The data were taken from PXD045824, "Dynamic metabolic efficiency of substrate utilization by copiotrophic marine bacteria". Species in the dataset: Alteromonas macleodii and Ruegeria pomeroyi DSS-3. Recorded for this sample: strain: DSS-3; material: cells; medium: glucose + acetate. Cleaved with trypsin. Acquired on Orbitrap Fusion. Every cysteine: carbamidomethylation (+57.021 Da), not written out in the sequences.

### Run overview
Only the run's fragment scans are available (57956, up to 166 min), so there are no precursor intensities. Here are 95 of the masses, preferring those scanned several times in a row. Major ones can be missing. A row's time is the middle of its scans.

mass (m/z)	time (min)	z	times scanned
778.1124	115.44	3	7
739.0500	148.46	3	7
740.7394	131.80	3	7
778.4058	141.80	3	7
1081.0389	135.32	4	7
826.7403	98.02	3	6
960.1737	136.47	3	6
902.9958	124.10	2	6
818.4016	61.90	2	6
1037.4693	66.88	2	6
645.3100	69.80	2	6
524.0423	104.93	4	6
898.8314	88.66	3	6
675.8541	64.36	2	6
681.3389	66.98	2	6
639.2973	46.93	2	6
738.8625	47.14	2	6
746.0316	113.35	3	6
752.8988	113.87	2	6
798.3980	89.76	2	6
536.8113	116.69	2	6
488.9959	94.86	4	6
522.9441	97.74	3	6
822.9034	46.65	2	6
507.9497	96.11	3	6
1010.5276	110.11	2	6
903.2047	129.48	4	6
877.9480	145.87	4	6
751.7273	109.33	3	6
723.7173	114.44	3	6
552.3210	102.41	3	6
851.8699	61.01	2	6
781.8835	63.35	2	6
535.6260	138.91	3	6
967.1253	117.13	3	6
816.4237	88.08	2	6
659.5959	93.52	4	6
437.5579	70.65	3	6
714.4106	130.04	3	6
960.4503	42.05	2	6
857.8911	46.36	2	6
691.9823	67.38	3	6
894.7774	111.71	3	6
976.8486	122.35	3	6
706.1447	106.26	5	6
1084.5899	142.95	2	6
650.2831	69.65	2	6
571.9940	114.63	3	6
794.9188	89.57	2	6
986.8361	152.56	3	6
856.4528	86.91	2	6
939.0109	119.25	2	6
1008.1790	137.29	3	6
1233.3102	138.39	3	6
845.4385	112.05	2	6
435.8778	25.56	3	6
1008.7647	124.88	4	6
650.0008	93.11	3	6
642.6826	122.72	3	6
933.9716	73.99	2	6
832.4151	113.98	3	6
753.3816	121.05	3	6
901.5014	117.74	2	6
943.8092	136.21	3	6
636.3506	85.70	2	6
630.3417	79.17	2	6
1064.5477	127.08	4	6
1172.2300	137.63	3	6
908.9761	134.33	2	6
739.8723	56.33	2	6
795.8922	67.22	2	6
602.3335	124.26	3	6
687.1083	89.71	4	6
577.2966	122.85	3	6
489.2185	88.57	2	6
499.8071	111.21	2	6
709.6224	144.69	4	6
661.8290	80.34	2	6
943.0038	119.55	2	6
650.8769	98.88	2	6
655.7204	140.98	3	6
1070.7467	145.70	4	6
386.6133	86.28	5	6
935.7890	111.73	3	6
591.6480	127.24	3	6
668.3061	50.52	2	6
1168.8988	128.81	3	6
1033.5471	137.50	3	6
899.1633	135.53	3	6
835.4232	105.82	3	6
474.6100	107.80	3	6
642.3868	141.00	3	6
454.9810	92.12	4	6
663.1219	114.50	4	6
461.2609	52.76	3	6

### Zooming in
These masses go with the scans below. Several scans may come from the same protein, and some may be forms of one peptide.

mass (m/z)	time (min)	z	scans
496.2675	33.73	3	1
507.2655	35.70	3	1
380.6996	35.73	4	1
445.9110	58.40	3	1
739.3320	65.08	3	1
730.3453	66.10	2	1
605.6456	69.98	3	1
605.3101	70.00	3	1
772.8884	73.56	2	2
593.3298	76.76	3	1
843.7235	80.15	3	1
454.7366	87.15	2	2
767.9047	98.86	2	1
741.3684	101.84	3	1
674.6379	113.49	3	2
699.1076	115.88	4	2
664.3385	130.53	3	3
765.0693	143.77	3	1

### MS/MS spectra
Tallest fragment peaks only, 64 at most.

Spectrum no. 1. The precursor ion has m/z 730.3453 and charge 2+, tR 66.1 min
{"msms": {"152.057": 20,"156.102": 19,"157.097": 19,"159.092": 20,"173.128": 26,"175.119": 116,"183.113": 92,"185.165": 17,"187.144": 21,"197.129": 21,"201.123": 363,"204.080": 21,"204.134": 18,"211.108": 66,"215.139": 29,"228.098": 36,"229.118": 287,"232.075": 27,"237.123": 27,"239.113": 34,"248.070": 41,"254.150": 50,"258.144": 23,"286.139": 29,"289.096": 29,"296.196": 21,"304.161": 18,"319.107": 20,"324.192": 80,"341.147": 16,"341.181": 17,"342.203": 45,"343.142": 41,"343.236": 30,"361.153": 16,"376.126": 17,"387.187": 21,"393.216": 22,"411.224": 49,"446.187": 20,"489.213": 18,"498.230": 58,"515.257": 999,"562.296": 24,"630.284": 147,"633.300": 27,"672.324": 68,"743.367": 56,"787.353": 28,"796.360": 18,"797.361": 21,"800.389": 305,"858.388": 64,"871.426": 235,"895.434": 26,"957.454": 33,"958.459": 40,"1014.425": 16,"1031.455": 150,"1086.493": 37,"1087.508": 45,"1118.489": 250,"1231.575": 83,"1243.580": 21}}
Ions assigned: 175.119 -> y1 +R, 304.161 -> y2 +E, 515.257 -> y4 +PN, 630.284 -> y5 +D, 743.367 -> y6 +I, 800.389 -> y7 +G, 871.426 -> y8 +A, 1031.455 -> y9 +C, 1118.489 -> y10 +S, 1231.575 -> y11 +L, 229.118 -> b2 +EV, 342.203 -> b3 +L, 498.230 -> y4-NH3, 1014.425 -> y9-NH3, 211.108 -> b2-H2O, 324.192 -> b3-H2O, 411.224 -> b4-H2O, 201.123 -> a2, 204.080 -> internal CA-CO, 232.075 -> internal CA, 248.070 -> internal SC, 286.139 -> internal GID, 289.096 -> internal CAG, 319.107 -> internal SCA, 341.147 -> internal PNE, 343.142 -> internal LSC-H2O, 361.153 -> internal LSC, 376.126 -> internal SCAG
Plausible peptides:
- EVLSCAGIDPNER (0.99)
Another precursor seems to contribute: LTGVEVADGMTHAR/2 at m/z 728.86, with 215.139 -> b2, 672.324 -> y6, 787.353 -> y7, 858.388 -> y8, 957.454 -> y9, 1086.493 -> y10

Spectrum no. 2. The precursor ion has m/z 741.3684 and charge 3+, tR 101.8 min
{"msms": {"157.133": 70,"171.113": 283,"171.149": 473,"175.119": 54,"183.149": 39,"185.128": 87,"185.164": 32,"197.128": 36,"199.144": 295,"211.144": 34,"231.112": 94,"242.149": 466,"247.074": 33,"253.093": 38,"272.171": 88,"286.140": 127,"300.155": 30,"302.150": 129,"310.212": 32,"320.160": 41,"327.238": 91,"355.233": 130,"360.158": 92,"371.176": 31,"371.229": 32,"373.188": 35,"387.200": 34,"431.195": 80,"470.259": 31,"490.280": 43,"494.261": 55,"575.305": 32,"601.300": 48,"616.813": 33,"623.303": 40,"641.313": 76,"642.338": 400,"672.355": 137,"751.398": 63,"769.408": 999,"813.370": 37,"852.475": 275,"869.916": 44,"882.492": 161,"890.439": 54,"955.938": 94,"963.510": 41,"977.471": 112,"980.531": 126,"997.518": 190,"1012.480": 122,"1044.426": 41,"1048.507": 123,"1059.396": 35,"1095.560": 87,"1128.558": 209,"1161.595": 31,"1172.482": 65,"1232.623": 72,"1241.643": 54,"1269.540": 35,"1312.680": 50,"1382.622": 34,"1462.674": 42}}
Ions assigned: 175.119 -> y1 +R, 272.171 -> y2 +P, 642.338 -> y5 +PLC, 852.475 -> y7 +PL, 980.531 -> y8 +Q, 1095.560 -> y9 +D, 1232.623 -> y10 +H, 616.813 -> y10++, 1462.674 -> y12 +DD, 813.370 -> y13++ +Y, 869.916 -> y14++ +L, 955.938 -> y16++ +GD, 1012.480 -> y17++ +L, 199.144 -> b2 +VV, 963.510 -> y8-NH3, 171.149 -> a2, 286.140 -> internal LGD, 371.176 -> internal PLC
Plausible peptides:
- VVLGDLYDDHDQPLPLCPR (0.99)
Another precursor seems to contribute: AVALMDLPPGLEEK/2 at m/z 741.90, with 171.113 -> b2, 242.149 -> b3, 355.233 -> b4, 575.305 -> y5, 601.300 -> b6, 672.355 -> y6, 769.408 -> y7, 882.492 -> y8, 997.518 -> y9, 1128.558 -> y10, 1241.643 -> y11, 1312.680 -> y12

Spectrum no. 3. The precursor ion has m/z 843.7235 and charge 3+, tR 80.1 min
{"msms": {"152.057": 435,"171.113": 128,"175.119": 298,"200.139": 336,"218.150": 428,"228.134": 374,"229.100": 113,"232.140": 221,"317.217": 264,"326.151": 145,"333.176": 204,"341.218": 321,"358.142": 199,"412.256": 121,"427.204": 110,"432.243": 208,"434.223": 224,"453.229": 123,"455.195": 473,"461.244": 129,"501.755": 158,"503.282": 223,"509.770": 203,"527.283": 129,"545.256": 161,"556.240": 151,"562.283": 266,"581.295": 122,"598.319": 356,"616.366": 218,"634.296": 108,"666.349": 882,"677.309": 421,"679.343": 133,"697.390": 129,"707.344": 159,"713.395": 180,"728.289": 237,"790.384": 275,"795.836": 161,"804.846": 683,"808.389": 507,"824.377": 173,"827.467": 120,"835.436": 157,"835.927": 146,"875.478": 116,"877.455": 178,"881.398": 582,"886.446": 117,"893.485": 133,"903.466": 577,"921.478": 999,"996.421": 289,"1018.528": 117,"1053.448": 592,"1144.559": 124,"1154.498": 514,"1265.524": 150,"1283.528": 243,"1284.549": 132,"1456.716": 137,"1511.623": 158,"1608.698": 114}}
Ions assigned: 218.150 -> y2 +AK, 333.176 -> y3 +D, 434.223 -> y4 +T, 562.283 -> y5 +Q, 677.309 -> y6 +D, 824.377 -> y7 +F, 881.398 -> y8 +G, 996.421 -> y9 +D, 1053.448 -> y10 +G, 1154.498 -> y11 +T, 1283.528 -> y12 +E, 1511.623 -> y14 +PM, 1608.698 -> y15 +P, 804.846 -> y15++, 171.113 -> b2 +LG, 707.344 -> b7, 808.389 -> b8 +T, 921.478 -> b9 +L, 461.244 -> b9++, 1018.528 -> b10 +P, 509.770 -> b10++, 200.139 -> y2-H2O, 545.256 -> y5-NH3, 1265.524 -> y12-H2O, 795.836 -> y15-H2O++, 790.384 -> b8-H2O, 903.466 -> b9-H2O, 893.485 -> a9, 229.100 -> internal PM, 326.151 -> internal PPM, 358.142 -> internal PME, 455.195 -> internal PPME, 556.240 -> internal PPMET
Plausible peptides:
- LGVENGHTLPPMETGDGFDQTDAK (0.99)

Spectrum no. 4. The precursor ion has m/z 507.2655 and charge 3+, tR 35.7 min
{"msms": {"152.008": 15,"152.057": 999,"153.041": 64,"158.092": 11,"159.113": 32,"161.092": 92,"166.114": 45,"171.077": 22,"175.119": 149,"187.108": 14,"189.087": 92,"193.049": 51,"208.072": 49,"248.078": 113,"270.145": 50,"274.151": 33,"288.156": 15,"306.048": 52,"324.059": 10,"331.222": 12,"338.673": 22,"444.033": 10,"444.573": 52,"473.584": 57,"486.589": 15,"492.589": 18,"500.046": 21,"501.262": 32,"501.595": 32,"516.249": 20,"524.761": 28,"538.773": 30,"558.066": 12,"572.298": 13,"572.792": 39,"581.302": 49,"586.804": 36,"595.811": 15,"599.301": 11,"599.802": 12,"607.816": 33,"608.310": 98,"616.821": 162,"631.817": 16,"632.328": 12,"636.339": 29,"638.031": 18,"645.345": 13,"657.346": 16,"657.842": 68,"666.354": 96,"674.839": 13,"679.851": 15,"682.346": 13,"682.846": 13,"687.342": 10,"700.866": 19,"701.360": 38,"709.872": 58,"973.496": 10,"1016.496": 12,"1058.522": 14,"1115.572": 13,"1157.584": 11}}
Ions assigned: 175.119 -> y1 +R, 331.222 -> y2 +R, 166.114 -> y2++, 274.151 -> y4++ +SE, 338.673 -> y5++ +E, 524.761 -> y8++ +SRE, 581.302 -> y9++ +L, 616.821 -> y10++ +A, 666.354 -> y11++ +V, 444.573 -> y11+++, 709.872 -> y12++ +S, 473.584 -> y12+++, 189.087 -> b2 +TS, 288.156 -> b3 +V, 973.496 -> b9, 158.092 -> y1-NH3, 516.249 -> y8-NH3++, 572.298 -> y9-H2O++, 572.792 -> y9-NH3++, 607.816 -> y10-H2O++, 608.310 -> y10-NH3++, 657.346 -> y11-H2O++, 657.842 -> y11-NH3++, 700.866 -> y12-H2O++, 701.360 -> y12-NH3++, 171.077 -> b2-H2O, 270.145 -> b3-H2O, 161.092 -> a2, 501.262 -> parent-H2O+++, 501.595 -> parent-NH3+++, 159.113 -> internal SV-CO, 187.108 -> internal SV
Plausible peptides:
- TSVALSREESERR (0.99)

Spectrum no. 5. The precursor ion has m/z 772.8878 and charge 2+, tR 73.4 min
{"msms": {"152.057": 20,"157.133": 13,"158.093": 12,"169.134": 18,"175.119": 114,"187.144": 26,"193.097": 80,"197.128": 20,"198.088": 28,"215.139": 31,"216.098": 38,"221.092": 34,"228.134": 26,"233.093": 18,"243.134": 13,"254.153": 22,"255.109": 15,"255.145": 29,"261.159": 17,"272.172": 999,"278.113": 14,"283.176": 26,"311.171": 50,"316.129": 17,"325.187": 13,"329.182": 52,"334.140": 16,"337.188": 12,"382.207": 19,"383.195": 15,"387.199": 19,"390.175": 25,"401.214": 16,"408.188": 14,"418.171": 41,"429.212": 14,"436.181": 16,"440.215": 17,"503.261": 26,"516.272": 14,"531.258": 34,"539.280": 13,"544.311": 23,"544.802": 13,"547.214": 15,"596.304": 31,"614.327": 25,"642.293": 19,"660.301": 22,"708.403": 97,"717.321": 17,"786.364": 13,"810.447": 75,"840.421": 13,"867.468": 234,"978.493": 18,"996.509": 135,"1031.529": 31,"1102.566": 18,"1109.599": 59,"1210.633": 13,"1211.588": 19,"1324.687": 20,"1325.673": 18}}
Ions assigned: 175.119 -> y1 +R, 272.172 -> y2 +P, 387.199 -> y3 +D, 614.327 -> y5 +QV, 810.447 -> y7 +PV, 867.468 -> y8 +G, 996.509 -> y9 +E, 1109.599 -> y10 +L, 1210.633 -> y11 +T, 1324.687 -> y13 +GG, 221.092 -> b2 +GY, 278.113 -> b3 +G, 436.181 -> b5 +GT, 158.093 -> y1-NH3, 255.145 -> y2-NH3, 978.493 -> y9-H2O, 418.171 -> b5-H2O, 531.258 -> b6-H2O, 660.301 -> b7-H2O, 717.321 -> b8-H2O, 193.097 -> a2, 408.188 -> a5, 169.134 -> internal PV-CO, 187.144 -> internal TL-CO, 197.128 -> internal PV, 198.088 -> internal GGT-H2O, 215.139 -> internal TL, 216.098 -> internal GGT, 228.134 -> internal VQ, 243.134 -> internal LE, 325.187 -> internal PVQ, 329.182 -> internal GGTL, 382.207 -> internal GPVQ, 383.195 -> internal EGPV, 440.215 -> internal QVDP, 539.280 -> internal PVQVD
Plausible peptides:
- GYGGTLEGPVQVDPR (0.99)

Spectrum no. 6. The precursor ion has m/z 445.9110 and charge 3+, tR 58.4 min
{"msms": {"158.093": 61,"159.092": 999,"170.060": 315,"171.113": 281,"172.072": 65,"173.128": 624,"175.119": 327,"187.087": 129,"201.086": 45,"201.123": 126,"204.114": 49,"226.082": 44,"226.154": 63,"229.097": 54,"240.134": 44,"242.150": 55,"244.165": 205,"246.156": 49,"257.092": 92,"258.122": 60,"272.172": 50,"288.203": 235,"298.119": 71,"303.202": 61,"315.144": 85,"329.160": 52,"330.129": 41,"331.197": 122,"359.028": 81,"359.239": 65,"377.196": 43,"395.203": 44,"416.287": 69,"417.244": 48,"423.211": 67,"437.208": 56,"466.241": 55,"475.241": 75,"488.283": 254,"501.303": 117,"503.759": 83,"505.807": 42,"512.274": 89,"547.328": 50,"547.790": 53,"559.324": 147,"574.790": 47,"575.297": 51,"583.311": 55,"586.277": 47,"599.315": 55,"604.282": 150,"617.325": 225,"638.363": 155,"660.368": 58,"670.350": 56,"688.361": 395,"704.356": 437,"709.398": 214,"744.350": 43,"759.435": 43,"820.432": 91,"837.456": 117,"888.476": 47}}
Ions assigned: 244.165 -> y2 +PK, 331.197 -> y3 +S, 501.303 -> y5 +GL, 638.363 -> y6 +H, 709.398 -> y7 +A, 837.456 -> y8 +Q, 512.274 -> y9++ +W, 547.790 -> y10++ +A, 583.311 -> y11++ +A, 171.113 -> b2 +AV, 242.150 -> b3 +A, 226.154 -> y2-H2O, 820.432 -> y8-NH3, 503.759 -> y9-NH3++, 574.790 -> y11-NH3++, 329.160 -> internal AAW, 395.203 -> internal HGLS, 159.092 -> W immonium, 575.297 -> y11-NH3++ isotope
Plausible peptides:
- AVAAWQAHGLSPK (0.99)
Another precursor seems to contribute: SIEAELAR/2 at m/z 444.74, with 175.119 -> y1, 201.123 -> b2, 246.156 -> y2, 359.239 -> y3, 488.283 -> y4, 559.324 -> y5, 688.361 -> y6

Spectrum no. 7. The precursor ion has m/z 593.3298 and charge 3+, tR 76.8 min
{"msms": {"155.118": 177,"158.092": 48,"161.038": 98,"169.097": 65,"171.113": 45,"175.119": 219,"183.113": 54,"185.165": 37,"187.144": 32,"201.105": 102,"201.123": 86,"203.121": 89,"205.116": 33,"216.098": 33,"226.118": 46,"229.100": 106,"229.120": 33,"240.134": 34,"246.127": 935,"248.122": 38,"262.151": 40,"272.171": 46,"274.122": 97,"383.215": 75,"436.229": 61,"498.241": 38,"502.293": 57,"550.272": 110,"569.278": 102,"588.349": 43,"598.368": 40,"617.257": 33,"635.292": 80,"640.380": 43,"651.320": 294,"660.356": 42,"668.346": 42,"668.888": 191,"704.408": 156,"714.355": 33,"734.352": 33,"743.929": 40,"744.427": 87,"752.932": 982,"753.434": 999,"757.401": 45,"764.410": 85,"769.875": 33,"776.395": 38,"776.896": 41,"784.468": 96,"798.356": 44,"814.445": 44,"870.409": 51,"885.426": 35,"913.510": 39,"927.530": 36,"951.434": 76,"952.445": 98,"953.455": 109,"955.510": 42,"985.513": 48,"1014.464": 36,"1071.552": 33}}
Ions assigned: 175.119 -> y1 +R, 588.349 -> y6, 784.468 -> y8 +PV, 913.510 -> y9 +E, 640.380 -> y12++ +PLR, 668.888 -> y13++ +G, 704.408 -> y14++ +A, 752.932 -> y15++ +P, 502.293 -> y15+++, 274.122 -> b2 +CI, 158.092 -> y1-NH3, 743.929 -> y15-H2O++, 744.427 -> y15-NH3++, 246.127 -> a2, 169.097 -> internal PA, 171.113 -> internal VA, 226.118 -> internal PAG, 753.434 -> y15++ isotope
Plausible peptides:
- CIPAGPLREPVATGLAR (0.99)
Another precursor seems to contribute: AAEKGWAGNELTNFNR/3 at m/z 593.29, with 436.229 -> y3, 550.272 -> y4, 651.320 -> y5, 714.355 -> b7, 764.410 -> y6, 885.426 -> b9, 1014.464 -> b10

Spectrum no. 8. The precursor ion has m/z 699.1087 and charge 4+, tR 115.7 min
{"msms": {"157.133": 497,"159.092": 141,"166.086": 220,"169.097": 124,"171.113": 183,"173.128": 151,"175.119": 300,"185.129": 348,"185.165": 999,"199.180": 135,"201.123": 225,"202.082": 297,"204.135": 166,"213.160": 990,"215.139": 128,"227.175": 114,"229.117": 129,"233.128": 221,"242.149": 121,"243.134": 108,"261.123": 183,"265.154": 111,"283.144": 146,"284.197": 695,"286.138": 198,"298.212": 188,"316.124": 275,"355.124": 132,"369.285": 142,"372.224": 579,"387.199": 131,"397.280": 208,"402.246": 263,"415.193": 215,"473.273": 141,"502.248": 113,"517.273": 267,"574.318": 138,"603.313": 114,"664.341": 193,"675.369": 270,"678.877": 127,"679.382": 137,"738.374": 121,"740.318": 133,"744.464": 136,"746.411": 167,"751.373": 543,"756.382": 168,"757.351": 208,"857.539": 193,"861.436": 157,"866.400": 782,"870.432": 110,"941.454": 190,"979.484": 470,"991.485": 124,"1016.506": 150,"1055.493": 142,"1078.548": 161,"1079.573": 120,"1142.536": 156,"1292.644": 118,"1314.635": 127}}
Ions assigned: nothing assigned
Plausible peptides: unidentified

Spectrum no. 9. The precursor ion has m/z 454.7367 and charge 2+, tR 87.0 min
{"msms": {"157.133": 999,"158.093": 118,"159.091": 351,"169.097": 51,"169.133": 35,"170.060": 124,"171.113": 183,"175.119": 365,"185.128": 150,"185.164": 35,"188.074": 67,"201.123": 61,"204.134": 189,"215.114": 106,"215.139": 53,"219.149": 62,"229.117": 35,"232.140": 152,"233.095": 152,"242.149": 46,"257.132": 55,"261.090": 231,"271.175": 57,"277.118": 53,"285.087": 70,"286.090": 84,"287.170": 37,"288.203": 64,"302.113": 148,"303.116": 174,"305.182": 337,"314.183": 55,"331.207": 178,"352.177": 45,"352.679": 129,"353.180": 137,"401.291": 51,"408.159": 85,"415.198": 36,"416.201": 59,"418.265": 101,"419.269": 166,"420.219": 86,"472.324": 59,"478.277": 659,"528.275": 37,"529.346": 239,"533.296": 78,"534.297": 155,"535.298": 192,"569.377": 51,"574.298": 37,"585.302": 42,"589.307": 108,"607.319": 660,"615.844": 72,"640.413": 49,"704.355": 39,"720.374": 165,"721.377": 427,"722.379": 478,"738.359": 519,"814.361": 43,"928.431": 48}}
Ions assigned: 175.119 -> y1 +R, 232.140 -> y2 +G, 331.207 -> y3 +V, 478.277 -> y4 +F, 607.319 -> y5 +E, 738.359 -> y6 +M, 171.113 -> b2 +GL, 158.093 -> y1-NH3, 215.114 -> y2-NH3, 314.183 -> y3-NH3, 589.307 -> y5-H2O, 408.159 -> internal MEF
Plausible peptides:
- GLMEFVGR (0.99)

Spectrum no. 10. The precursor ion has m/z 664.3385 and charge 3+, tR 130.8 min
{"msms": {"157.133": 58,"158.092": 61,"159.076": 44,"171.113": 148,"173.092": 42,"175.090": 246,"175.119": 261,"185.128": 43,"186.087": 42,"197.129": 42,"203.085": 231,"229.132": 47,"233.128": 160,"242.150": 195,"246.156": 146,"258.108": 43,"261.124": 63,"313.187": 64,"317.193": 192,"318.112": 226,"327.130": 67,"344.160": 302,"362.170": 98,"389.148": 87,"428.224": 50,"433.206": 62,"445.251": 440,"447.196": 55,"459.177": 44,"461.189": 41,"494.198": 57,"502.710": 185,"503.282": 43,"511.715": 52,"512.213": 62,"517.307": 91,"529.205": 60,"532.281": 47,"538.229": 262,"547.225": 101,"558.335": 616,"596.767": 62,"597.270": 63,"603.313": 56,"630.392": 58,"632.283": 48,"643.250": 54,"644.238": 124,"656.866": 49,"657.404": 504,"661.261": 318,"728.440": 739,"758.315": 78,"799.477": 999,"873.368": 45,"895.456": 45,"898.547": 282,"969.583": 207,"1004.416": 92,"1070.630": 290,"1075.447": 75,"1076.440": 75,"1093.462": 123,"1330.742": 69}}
Ions assigned: 175.119 -> y1 +R, 246.156 -> y2 +A, 317.193 -> y3 +A, 445.251 -> y4 +Q, 558.335 -> y5 +L, 657.404 -> y6 +V, 728.440 -> y7 +A, 799.477 -> y8 +A, 898.547 -> y9 +V, 969.583 -> y10 +A, 1070.630 -> y11 +T, 1330.742 -> y13 +PY, 203.085 -> b2 +MA, 318.112 -> b3 +D, 389.148 -> b4 +A, 661.261 -> b7 +SAN, 758.315 -> b8 +P, 1093.462 -> b11 +YTA, 158.092 -> y1-NH3, 229.132 -> y2-NH3, 428.224 -> y4-NH3, 656.866 -> y13-H2O++, 529.205 -> b6-H2O, 643.250 -> b7-H2O, 644.238 -> b7-NH3, 1004.416 -> b10-H2O, 1075.447 -> b11-H2O, 1076.440 -> b11-NH3, 175.090 -> a2, 159.076 -> internal AS, 171.113 -> internal AV, 173.092 -> internal TA, 186.087 -> internal AN, 233.128 -> internal PY-CO, 242.150 -> internal LQ, 258.108 -> internal ADA, 261.124 -> internal PY, 313.187 -> internal LQA, 344.160 -> internal PYT-H2O, 362.170 -> internal PYT, 433.206 -> internal PYTA, 603.313 -> internal PYTAVA
Plausible peptides:
- MADASANPYTAVAAVLQAAR (0.99)

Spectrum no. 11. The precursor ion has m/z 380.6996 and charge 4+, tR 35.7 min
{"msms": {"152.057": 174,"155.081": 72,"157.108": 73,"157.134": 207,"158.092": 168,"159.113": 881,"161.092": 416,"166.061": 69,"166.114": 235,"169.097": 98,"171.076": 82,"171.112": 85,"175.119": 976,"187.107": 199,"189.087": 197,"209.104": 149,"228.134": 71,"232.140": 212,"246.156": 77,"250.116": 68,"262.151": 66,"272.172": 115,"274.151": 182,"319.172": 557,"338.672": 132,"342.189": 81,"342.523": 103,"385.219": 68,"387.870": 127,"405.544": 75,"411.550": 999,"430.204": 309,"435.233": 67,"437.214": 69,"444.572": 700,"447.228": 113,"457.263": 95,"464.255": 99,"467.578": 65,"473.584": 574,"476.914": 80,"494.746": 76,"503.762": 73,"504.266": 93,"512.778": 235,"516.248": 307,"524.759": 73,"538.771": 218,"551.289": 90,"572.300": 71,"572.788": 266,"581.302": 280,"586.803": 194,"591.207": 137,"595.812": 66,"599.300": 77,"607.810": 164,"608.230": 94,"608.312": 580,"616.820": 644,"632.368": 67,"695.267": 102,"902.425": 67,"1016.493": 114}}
The same neutral mass as scan 4, in a different charge state and at about the same time. Recurring here: scan 4's y2++, y4++, y5++, y8++, y9++, y10++, y11+++ and y12+++.
Ions assigned: 175.119 -> y1 +R, 166.114 -> y2++ +R, 274.151 -> y4++ +SE, 338.672 -> y5++ +E, 524.759 -> y8++ +SRE, 581.302 -> y9++ +L, 387.870 -> y9+++, 616.820 -> y10++ +A, 411.550 -> y10+++, 444.572 -> y11+++ +V, 473.584 -> y12+++ +S, 189.087 -> b2 +TS, 157.108 -> y1-H2O, 158.092 -> y1-NH3, 516.248 -> y8-NH3++, 572.300 -> y9-H2O++, 572.788 -> y9-NH3++, 607.810 -> y10-H2O++, 608.312 -> y10-NH3++, 171.076 -> b2-H2O, 161.092 -> a2, 159.113 -> internal SV-CO, 169.097 -> internal SV-H2O, 171.112 -> internal VA, 187.107 -> internal SV
Plausible peptides:
- TSVALSREESERR (0.99)

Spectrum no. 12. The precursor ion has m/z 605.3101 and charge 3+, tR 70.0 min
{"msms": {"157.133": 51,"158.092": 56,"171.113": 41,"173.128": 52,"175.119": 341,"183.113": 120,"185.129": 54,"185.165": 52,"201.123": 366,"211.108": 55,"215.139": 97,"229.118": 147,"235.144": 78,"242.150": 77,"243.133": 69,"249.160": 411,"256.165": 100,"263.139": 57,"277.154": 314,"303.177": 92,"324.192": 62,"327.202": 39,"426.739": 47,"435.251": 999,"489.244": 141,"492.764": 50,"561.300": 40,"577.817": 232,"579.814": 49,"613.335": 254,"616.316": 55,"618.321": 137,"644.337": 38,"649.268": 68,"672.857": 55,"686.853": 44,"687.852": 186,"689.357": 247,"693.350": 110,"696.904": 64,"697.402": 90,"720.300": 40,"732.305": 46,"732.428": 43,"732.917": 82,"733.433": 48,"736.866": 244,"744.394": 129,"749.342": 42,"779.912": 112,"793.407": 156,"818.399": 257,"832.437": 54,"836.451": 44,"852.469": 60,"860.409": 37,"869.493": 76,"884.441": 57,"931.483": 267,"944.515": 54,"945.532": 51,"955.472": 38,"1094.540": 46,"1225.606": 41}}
Against scan 1, the neutral mass is about 354.23 Da heavier. Shared peaks include scan 1's b2 and y1. Shifted by that mass: scan 1's y4 to 869.493 (y7 here).
Ions assigned: 175.119 -> y1 +R, 869.493 -> y7, 435.251 -> y7++, 492.764 -> y8++ +D, 577.817 -> y10++ +GI, 613.335 -> y11++ +A, 693.350 -> y12++ +C, 736.866 -> y13++ +S, 793.407 -> y14++ +L, 229.118 -> b2 +EV, 158.092 -> y1-NH3, 852.469 -> y7-NH3, 426.739 -> y7-NH3++, 211.108 -> b2-H2O, 324.192 -> b3-H2O, 201.123 -> a2, 171.113 -> internal GI, 242.150 -> internal AGI
Plausible peptides:
- EVLSCAGIDPNERVVR (0.99)
Another precursor seems to contribute: IYIEAGSGIER/2 at m/z 604.32, with 277.154 -> b2, 561.300 -> y5, 618.321 -> y6, 689.357 -> y7, 818.399 -> y8, 931.483 -> y9, 1094.540 -> y10

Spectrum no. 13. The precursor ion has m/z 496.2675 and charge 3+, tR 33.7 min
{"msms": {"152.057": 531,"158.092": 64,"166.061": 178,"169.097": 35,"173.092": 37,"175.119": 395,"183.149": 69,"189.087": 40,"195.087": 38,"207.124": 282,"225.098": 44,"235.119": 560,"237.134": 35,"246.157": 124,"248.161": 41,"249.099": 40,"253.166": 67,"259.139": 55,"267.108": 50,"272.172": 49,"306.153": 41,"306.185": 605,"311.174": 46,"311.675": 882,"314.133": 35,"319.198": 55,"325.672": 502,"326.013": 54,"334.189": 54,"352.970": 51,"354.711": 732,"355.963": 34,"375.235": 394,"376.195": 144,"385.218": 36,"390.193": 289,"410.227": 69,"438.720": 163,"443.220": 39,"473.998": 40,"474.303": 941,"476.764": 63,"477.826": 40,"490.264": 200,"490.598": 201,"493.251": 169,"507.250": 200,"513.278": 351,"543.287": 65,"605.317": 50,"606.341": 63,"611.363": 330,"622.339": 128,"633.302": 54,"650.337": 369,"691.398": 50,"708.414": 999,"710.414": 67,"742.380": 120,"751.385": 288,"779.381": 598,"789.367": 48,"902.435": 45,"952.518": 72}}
Ions assigned: 175.119 -> y1 +R, 375.235 -> y3 +VT, 474.303 -> y4 +V, 611.363 -> y5 +H, 306.185 -> y5++, 708.414 -> y6 +P, 354.711 -> y6++, 385.218 -> b3 +LRD, 513.278 -> b5 +AG, 650.337 -> b6 +H, 325.672 -> b6++, 779.381 -> b7 +E, 390.193 -> b7++, 438.720 -> b8++ +P, 507.250 -> b9++ +H, 158.092 -> y1-NH3, 259.139 -> y2-NH3, 410.227 -> y7-H2O++, 253.166 -> b2-NH3, 622.339 -> a6, 751.385 -> a7, 490.264 -> parent-H2O+++, 195.087 -> internal GH, 207.124 -> internal PH-CO, 235.119 -> internal PH, 237.134 -> internal HV, 249.099 -> internal HE-H2O, 267.108 -> internal HE, 334.189 -> internal PHV, 490.598 -> parent-H2O+++ isotope
Plausible peptides:
- LRDAGHEPHVVTR (0.99)

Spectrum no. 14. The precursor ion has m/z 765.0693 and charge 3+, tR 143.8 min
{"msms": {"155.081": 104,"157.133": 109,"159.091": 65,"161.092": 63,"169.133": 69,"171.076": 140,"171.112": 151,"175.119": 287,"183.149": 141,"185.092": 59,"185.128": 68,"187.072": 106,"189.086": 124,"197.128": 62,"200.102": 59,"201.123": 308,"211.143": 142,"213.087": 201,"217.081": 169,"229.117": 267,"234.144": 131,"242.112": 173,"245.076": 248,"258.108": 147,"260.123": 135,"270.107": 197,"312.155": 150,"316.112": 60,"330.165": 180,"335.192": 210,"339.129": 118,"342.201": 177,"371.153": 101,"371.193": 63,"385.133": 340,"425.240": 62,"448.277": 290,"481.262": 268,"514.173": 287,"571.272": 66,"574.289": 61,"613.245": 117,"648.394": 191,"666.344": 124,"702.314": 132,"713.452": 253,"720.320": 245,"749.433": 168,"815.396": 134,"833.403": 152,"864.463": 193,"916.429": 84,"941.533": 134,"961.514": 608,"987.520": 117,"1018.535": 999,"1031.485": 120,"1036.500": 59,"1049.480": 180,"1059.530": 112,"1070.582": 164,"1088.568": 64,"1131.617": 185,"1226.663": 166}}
Ions assigned: 234.144 -> y2 +SK, 335.192 -> y3 +T, 448.277 -> y4 +L, 648.394 -> y6 +SI, 749.433 -> y7 +T, 864.463 -> y8 +D, 961.514 -> y9 +P, 481.262 -> y9++, 1018.535 -> y10 +G, 1131.617 -> y11 +L, 189.086 -> b2 +TS, 260.123 -> b3 +A, 720.320 -> b7, 833.403 -> b8 +L, 1049.480 -> b10 +TD, 171.076 -> b2-H2O, 242.112 -> b3-H2O, 702.314 -> b7-H2O, 815.396 -> b8-H2O, 161.092 -> a2, 155.081 -> internal GP, 171.112 -> internal LG, 185.092 -> internal PD-CO, 201.123 -> internal SI, 213.087 -> internal PD, 217.081 -> internal TD, 229.117 -> internal EV, 270.107 -> internal GPD, 312.155 -> internal TEV-H2O, 330.165 -> internal TEV, 342.201 -> internal EVL, 371.153 -> internal GPDT
Plausible peptides:
- TSAMTEVLTDLLGPDTSILTSK (0.99)

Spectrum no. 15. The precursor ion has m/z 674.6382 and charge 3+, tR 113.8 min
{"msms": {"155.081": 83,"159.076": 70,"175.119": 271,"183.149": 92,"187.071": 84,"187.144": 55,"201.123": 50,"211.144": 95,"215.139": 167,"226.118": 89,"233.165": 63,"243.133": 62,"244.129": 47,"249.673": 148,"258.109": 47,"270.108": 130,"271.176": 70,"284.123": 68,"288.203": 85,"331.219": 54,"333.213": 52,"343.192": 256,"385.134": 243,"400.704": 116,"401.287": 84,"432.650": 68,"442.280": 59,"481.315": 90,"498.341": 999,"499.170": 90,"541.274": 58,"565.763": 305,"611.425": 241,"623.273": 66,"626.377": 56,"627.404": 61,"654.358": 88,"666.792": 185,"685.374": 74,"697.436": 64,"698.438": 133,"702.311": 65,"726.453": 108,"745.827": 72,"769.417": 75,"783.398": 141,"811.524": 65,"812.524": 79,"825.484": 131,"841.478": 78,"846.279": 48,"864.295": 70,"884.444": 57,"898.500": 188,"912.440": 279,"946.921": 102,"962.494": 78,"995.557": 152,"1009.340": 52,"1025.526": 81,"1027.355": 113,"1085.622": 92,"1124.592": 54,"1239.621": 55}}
Ions assigned: nothing assigned
Plausible peptides: unassigned
Seems to contain ions of: GERPTLEEIVDKIGPFTSASDGTGDDAGPERR/5 at m/z 675.33, with 175.119 -> y1, 187.071 -> b2, 331.219 -> y2, 541.274 -> b5, 654.358 -> b6, 685.374 -> y6, 783.398 -> b7, 912.440 -> b8, 1025.526 -> b9, 1124.592 -> b10, 1239.621 -> b11

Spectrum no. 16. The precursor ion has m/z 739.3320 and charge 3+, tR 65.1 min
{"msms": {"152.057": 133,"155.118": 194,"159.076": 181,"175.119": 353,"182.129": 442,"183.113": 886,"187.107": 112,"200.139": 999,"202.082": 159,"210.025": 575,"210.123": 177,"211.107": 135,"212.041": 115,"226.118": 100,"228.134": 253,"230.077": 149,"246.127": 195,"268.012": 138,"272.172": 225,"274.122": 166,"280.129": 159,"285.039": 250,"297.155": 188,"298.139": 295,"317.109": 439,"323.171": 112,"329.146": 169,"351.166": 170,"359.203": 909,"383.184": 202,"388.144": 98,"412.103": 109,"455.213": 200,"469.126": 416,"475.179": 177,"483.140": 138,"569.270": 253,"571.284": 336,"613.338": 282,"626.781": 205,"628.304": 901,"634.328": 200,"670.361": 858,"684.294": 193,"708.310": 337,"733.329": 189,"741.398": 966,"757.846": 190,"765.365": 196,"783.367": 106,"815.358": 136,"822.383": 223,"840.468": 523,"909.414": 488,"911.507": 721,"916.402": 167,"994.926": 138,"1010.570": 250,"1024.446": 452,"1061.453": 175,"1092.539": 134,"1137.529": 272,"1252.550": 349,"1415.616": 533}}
Ions assigned: 175.119 -> y1 +R, 272.172 -> y2 +P, 359.203 -> y3 +S, 571.284 -> y5 +PD, 628.304 -> y6 +G, 765.365 -> y7 +H, 383.184 -> y7++, 822.383 -> y8 +G, 909.414 -> y9 +S, 455.213 -> y9++, 1024.446 -> y10 +D, 1137.529 -> y11 +L, 569.270 -> y11++, 1252.550 -> y12 +D, 626.781 -> y12++, 1415.616 -> y13 +Y, 708.310 -> y13++, 757.846 -> y14++ +V, 815.358 -> y15++ +D, 994.926 -> y19++, 228.134 -> b2 +QV, 210.123 -> b2-H2O, 211.107 -> b2-NH3, 297.155 -> b3-H2O, 298.139 -> b3-NH3, 684.294 -> b7-H2O, 783.367 -> b8-H2O, 1061.453 -> b10-H2O, 200.139 -> a2, 733.329 -> parent-H2O+++, 159.076 -> internal SA, 187.107 -> internal VS, 202.082 -> internal SN, 230.077 -> internal ND, 317.109 -> internal SND, 329.146 -> internal NDV, 388.144 -> internal ASND
Plausible peptides:
- QVSASNDVYDLDSGHGPDSPR (0.99)

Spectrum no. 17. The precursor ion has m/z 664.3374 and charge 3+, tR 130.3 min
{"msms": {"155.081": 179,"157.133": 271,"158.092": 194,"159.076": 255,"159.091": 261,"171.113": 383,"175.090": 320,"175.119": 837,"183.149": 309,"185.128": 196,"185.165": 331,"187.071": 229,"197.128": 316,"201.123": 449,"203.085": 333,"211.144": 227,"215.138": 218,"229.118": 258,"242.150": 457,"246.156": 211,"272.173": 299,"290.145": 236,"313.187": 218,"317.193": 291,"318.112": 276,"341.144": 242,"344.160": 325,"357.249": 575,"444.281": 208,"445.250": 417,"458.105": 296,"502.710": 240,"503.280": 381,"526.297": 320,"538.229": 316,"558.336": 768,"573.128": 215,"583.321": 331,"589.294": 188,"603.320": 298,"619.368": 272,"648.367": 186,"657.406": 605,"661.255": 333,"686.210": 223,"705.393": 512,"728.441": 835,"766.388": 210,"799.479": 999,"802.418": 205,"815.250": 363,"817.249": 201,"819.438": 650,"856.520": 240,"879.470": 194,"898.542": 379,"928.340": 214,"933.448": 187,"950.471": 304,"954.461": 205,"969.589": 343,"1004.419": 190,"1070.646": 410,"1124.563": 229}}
Same precursor as scan 10. Recurring here: that scan's y3, y4, y5, y6, y7, y8, y9 and y10.
Ions assigned: 175.119 -> y1 +R, 246.156 -> y2 +A, 317.193 -> y3 +A, 445.250 -> y4 +Q, 558.336 -> y5 +L, 657.406 -> y6 +V, 728.441 -> y7 +A, 799.479 -> y8 +A, 898.542 -> y9 +V, 969.589 -> y10 +A, 203.085 -> b2 +MA, 318.112 -> b3 +D, 661.255 -> b7, 158.092 -> y1-NH3, 1004.419 -> b10-H2O, 175.090 -> a2, 242.150 -> internal AVA, 313.187 -> internal LQA
Plausible peptides:
- MADASANPYTAVAAVLQAAR (0.99)

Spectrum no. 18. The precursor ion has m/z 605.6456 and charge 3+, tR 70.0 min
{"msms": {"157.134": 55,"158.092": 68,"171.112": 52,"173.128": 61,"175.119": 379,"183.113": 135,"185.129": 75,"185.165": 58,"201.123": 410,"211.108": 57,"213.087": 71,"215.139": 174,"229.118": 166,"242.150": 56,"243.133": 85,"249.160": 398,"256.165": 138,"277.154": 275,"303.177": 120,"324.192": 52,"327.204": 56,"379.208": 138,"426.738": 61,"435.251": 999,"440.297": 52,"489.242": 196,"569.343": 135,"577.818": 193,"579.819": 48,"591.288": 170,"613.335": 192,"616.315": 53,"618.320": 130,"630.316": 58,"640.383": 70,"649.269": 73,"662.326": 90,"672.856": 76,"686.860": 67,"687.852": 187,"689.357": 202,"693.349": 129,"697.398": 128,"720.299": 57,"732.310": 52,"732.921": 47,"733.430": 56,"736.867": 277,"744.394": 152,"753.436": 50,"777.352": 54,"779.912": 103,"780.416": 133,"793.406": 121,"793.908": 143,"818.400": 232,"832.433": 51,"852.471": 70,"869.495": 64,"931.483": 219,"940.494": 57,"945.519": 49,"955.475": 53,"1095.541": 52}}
Ions assigned: 175.119 -> y1 +R, 869.495 -> y7, 435.251 -> y7++, 577.818 -> y10++ +GID, 613.335 -> y11++ +A, 693.349 -> y12++ +C, 736.867 -> y13++ +S, 793.406 -> y14++ +L, 229.118 -> b2 +EV, 158.092 -> y1-NH3, 640.383 -> y5-H2O, 852.471 -> y7-NH3, 426.738 -> y7-NH3++, 211.108 -> b2-H2O, 324.192 -> b3-H2O, 201.123 -> a2, 242.150 -> internal AGI, 793.908 -> y14++ isotope
Plausible peptides:
- EVLSCAGIDPNERVVR at M+1 (0.90)

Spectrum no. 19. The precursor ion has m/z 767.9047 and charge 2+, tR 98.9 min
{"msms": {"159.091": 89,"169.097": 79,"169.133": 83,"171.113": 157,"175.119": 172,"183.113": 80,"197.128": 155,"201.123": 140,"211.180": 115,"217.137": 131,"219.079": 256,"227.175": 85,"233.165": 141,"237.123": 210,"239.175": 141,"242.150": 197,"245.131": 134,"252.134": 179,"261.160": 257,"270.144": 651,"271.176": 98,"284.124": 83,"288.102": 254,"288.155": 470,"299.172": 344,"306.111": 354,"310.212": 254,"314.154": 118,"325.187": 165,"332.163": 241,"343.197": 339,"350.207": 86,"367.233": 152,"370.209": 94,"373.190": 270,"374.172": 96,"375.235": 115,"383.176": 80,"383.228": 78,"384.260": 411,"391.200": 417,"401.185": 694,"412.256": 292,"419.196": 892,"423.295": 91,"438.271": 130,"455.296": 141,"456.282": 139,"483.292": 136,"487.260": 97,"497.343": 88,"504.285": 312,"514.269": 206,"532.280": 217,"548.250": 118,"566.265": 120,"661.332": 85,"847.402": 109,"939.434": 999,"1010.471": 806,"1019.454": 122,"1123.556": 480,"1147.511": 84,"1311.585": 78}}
Ions assigned: 175.119 -> y1 +R, 939.434 -> y8, 1010.471 -> y9 +A, 1123.556 -> y10 +I, 171.113 -> b2 +GL, 242.150 -> b3 +A, 299.172 -> b4 +G, 412.256 -> b5 +L, 271.176 -> a4, 384.260 -> a5, 252.134 -> internal APT-H2O, 270.144 -> internal APT, 383.228 -> internal IAPT
Plausible peptides:
- GLAGLIAPTANSYMR (0.99)
Another precursor seems to contribute: VPADELLDHYQGDWNGDLSR/3 at m/z 767.36, with 197.128 -> b2, 375.235 -> y3, 847.402 -> y7, 1019.454 -> y9, 1147.511 -> y10

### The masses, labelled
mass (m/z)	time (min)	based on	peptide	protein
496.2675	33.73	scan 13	LRDAGHEPHVVTR	lpxK
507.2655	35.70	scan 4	TSVALSREESERR	Elongation factor P (Q5LU16)
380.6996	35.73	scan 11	TSVALSREESERR	Elongation factor P (Q5LU16)
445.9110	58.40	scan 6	AVAAWQAHGLSPK	Glutamine synthetase family protein (Q5LVD7)
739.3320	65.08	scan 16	QVSASNDVYDLDSGHGPDSPR	Phytanoyl-CoA dioxygenase family protein (Q5LQS3)
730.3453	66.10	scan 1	EVLSCAGIDPNER	Elongation factor P (Q5LU16)
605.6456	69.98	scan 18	EVLSCAGIDPNERVVR at M+1	Elongation factor P (Q5LU16)
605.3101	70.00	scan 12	EVLSCAGIDPNERVVR	Elongation factor P (Q5LU16)
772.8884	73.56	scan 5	GYGGTLEGPVQVDPR	lpxK
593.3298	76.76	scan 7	CIPAGPLREPVATGLAR	lpxK
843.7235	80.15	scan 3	LGVENGHTLPPMETGDGFDQTDAK	Glutamine synthetase family protein (Q5LVD7)
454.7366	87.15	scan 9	GLMEFVGR	Elongation factor P (Q5LU16)
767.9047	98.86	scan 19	GLAGLIAPTANSYMR	Glutamine synthetase family protein (Q5LVD7)
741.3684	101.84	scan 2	VVLGDLYDDHDQPLPLCPR	Glutamine synthetase family protein (Q5LVD7)
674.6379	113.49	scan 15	unknown	-
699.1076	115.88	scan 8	unknown	-
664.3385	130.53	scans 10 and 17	MADASANPYTAVAAVLQAAR	Glutamine synthetase family protein (Q5LVD7)
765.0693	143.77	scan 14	TSAMTEVLTDLLGPDTSILTSK	Phytanoyl-CoA dioxygenase family protein (Q5LQS3)

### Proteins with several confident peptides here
- Scans 1, 4, 9, 11, 12 and 18: 4 peptides of Elongation factor P (SPO1243, Q5LU16). These scans cover residues 132-155 and 159-171 of its 179 residues.
- Scans 2, 3, 6, 10, 17 and 19: 5 peptides of Glutamine synthetase family protein (SPO0765, Q5LVD7). These scans cover residues 80-98, 104-116, 275-289 and 327-370 of its 429 residues.
- Scans 5, 7 and 13: 3 peptides of Tetraacyldisaccharide 4'-kinase (lpxK, Q5LMW7). These scans cover residues 72-99 and 171-187 of its 333 residues.
- Scans 14 and 16: 2 peptides of Phytanoyl-CoA dioxygenase family protein (SPO2415, Q5LQS3). These scans cover residues 43-63 and 83-104 of its 304 residues.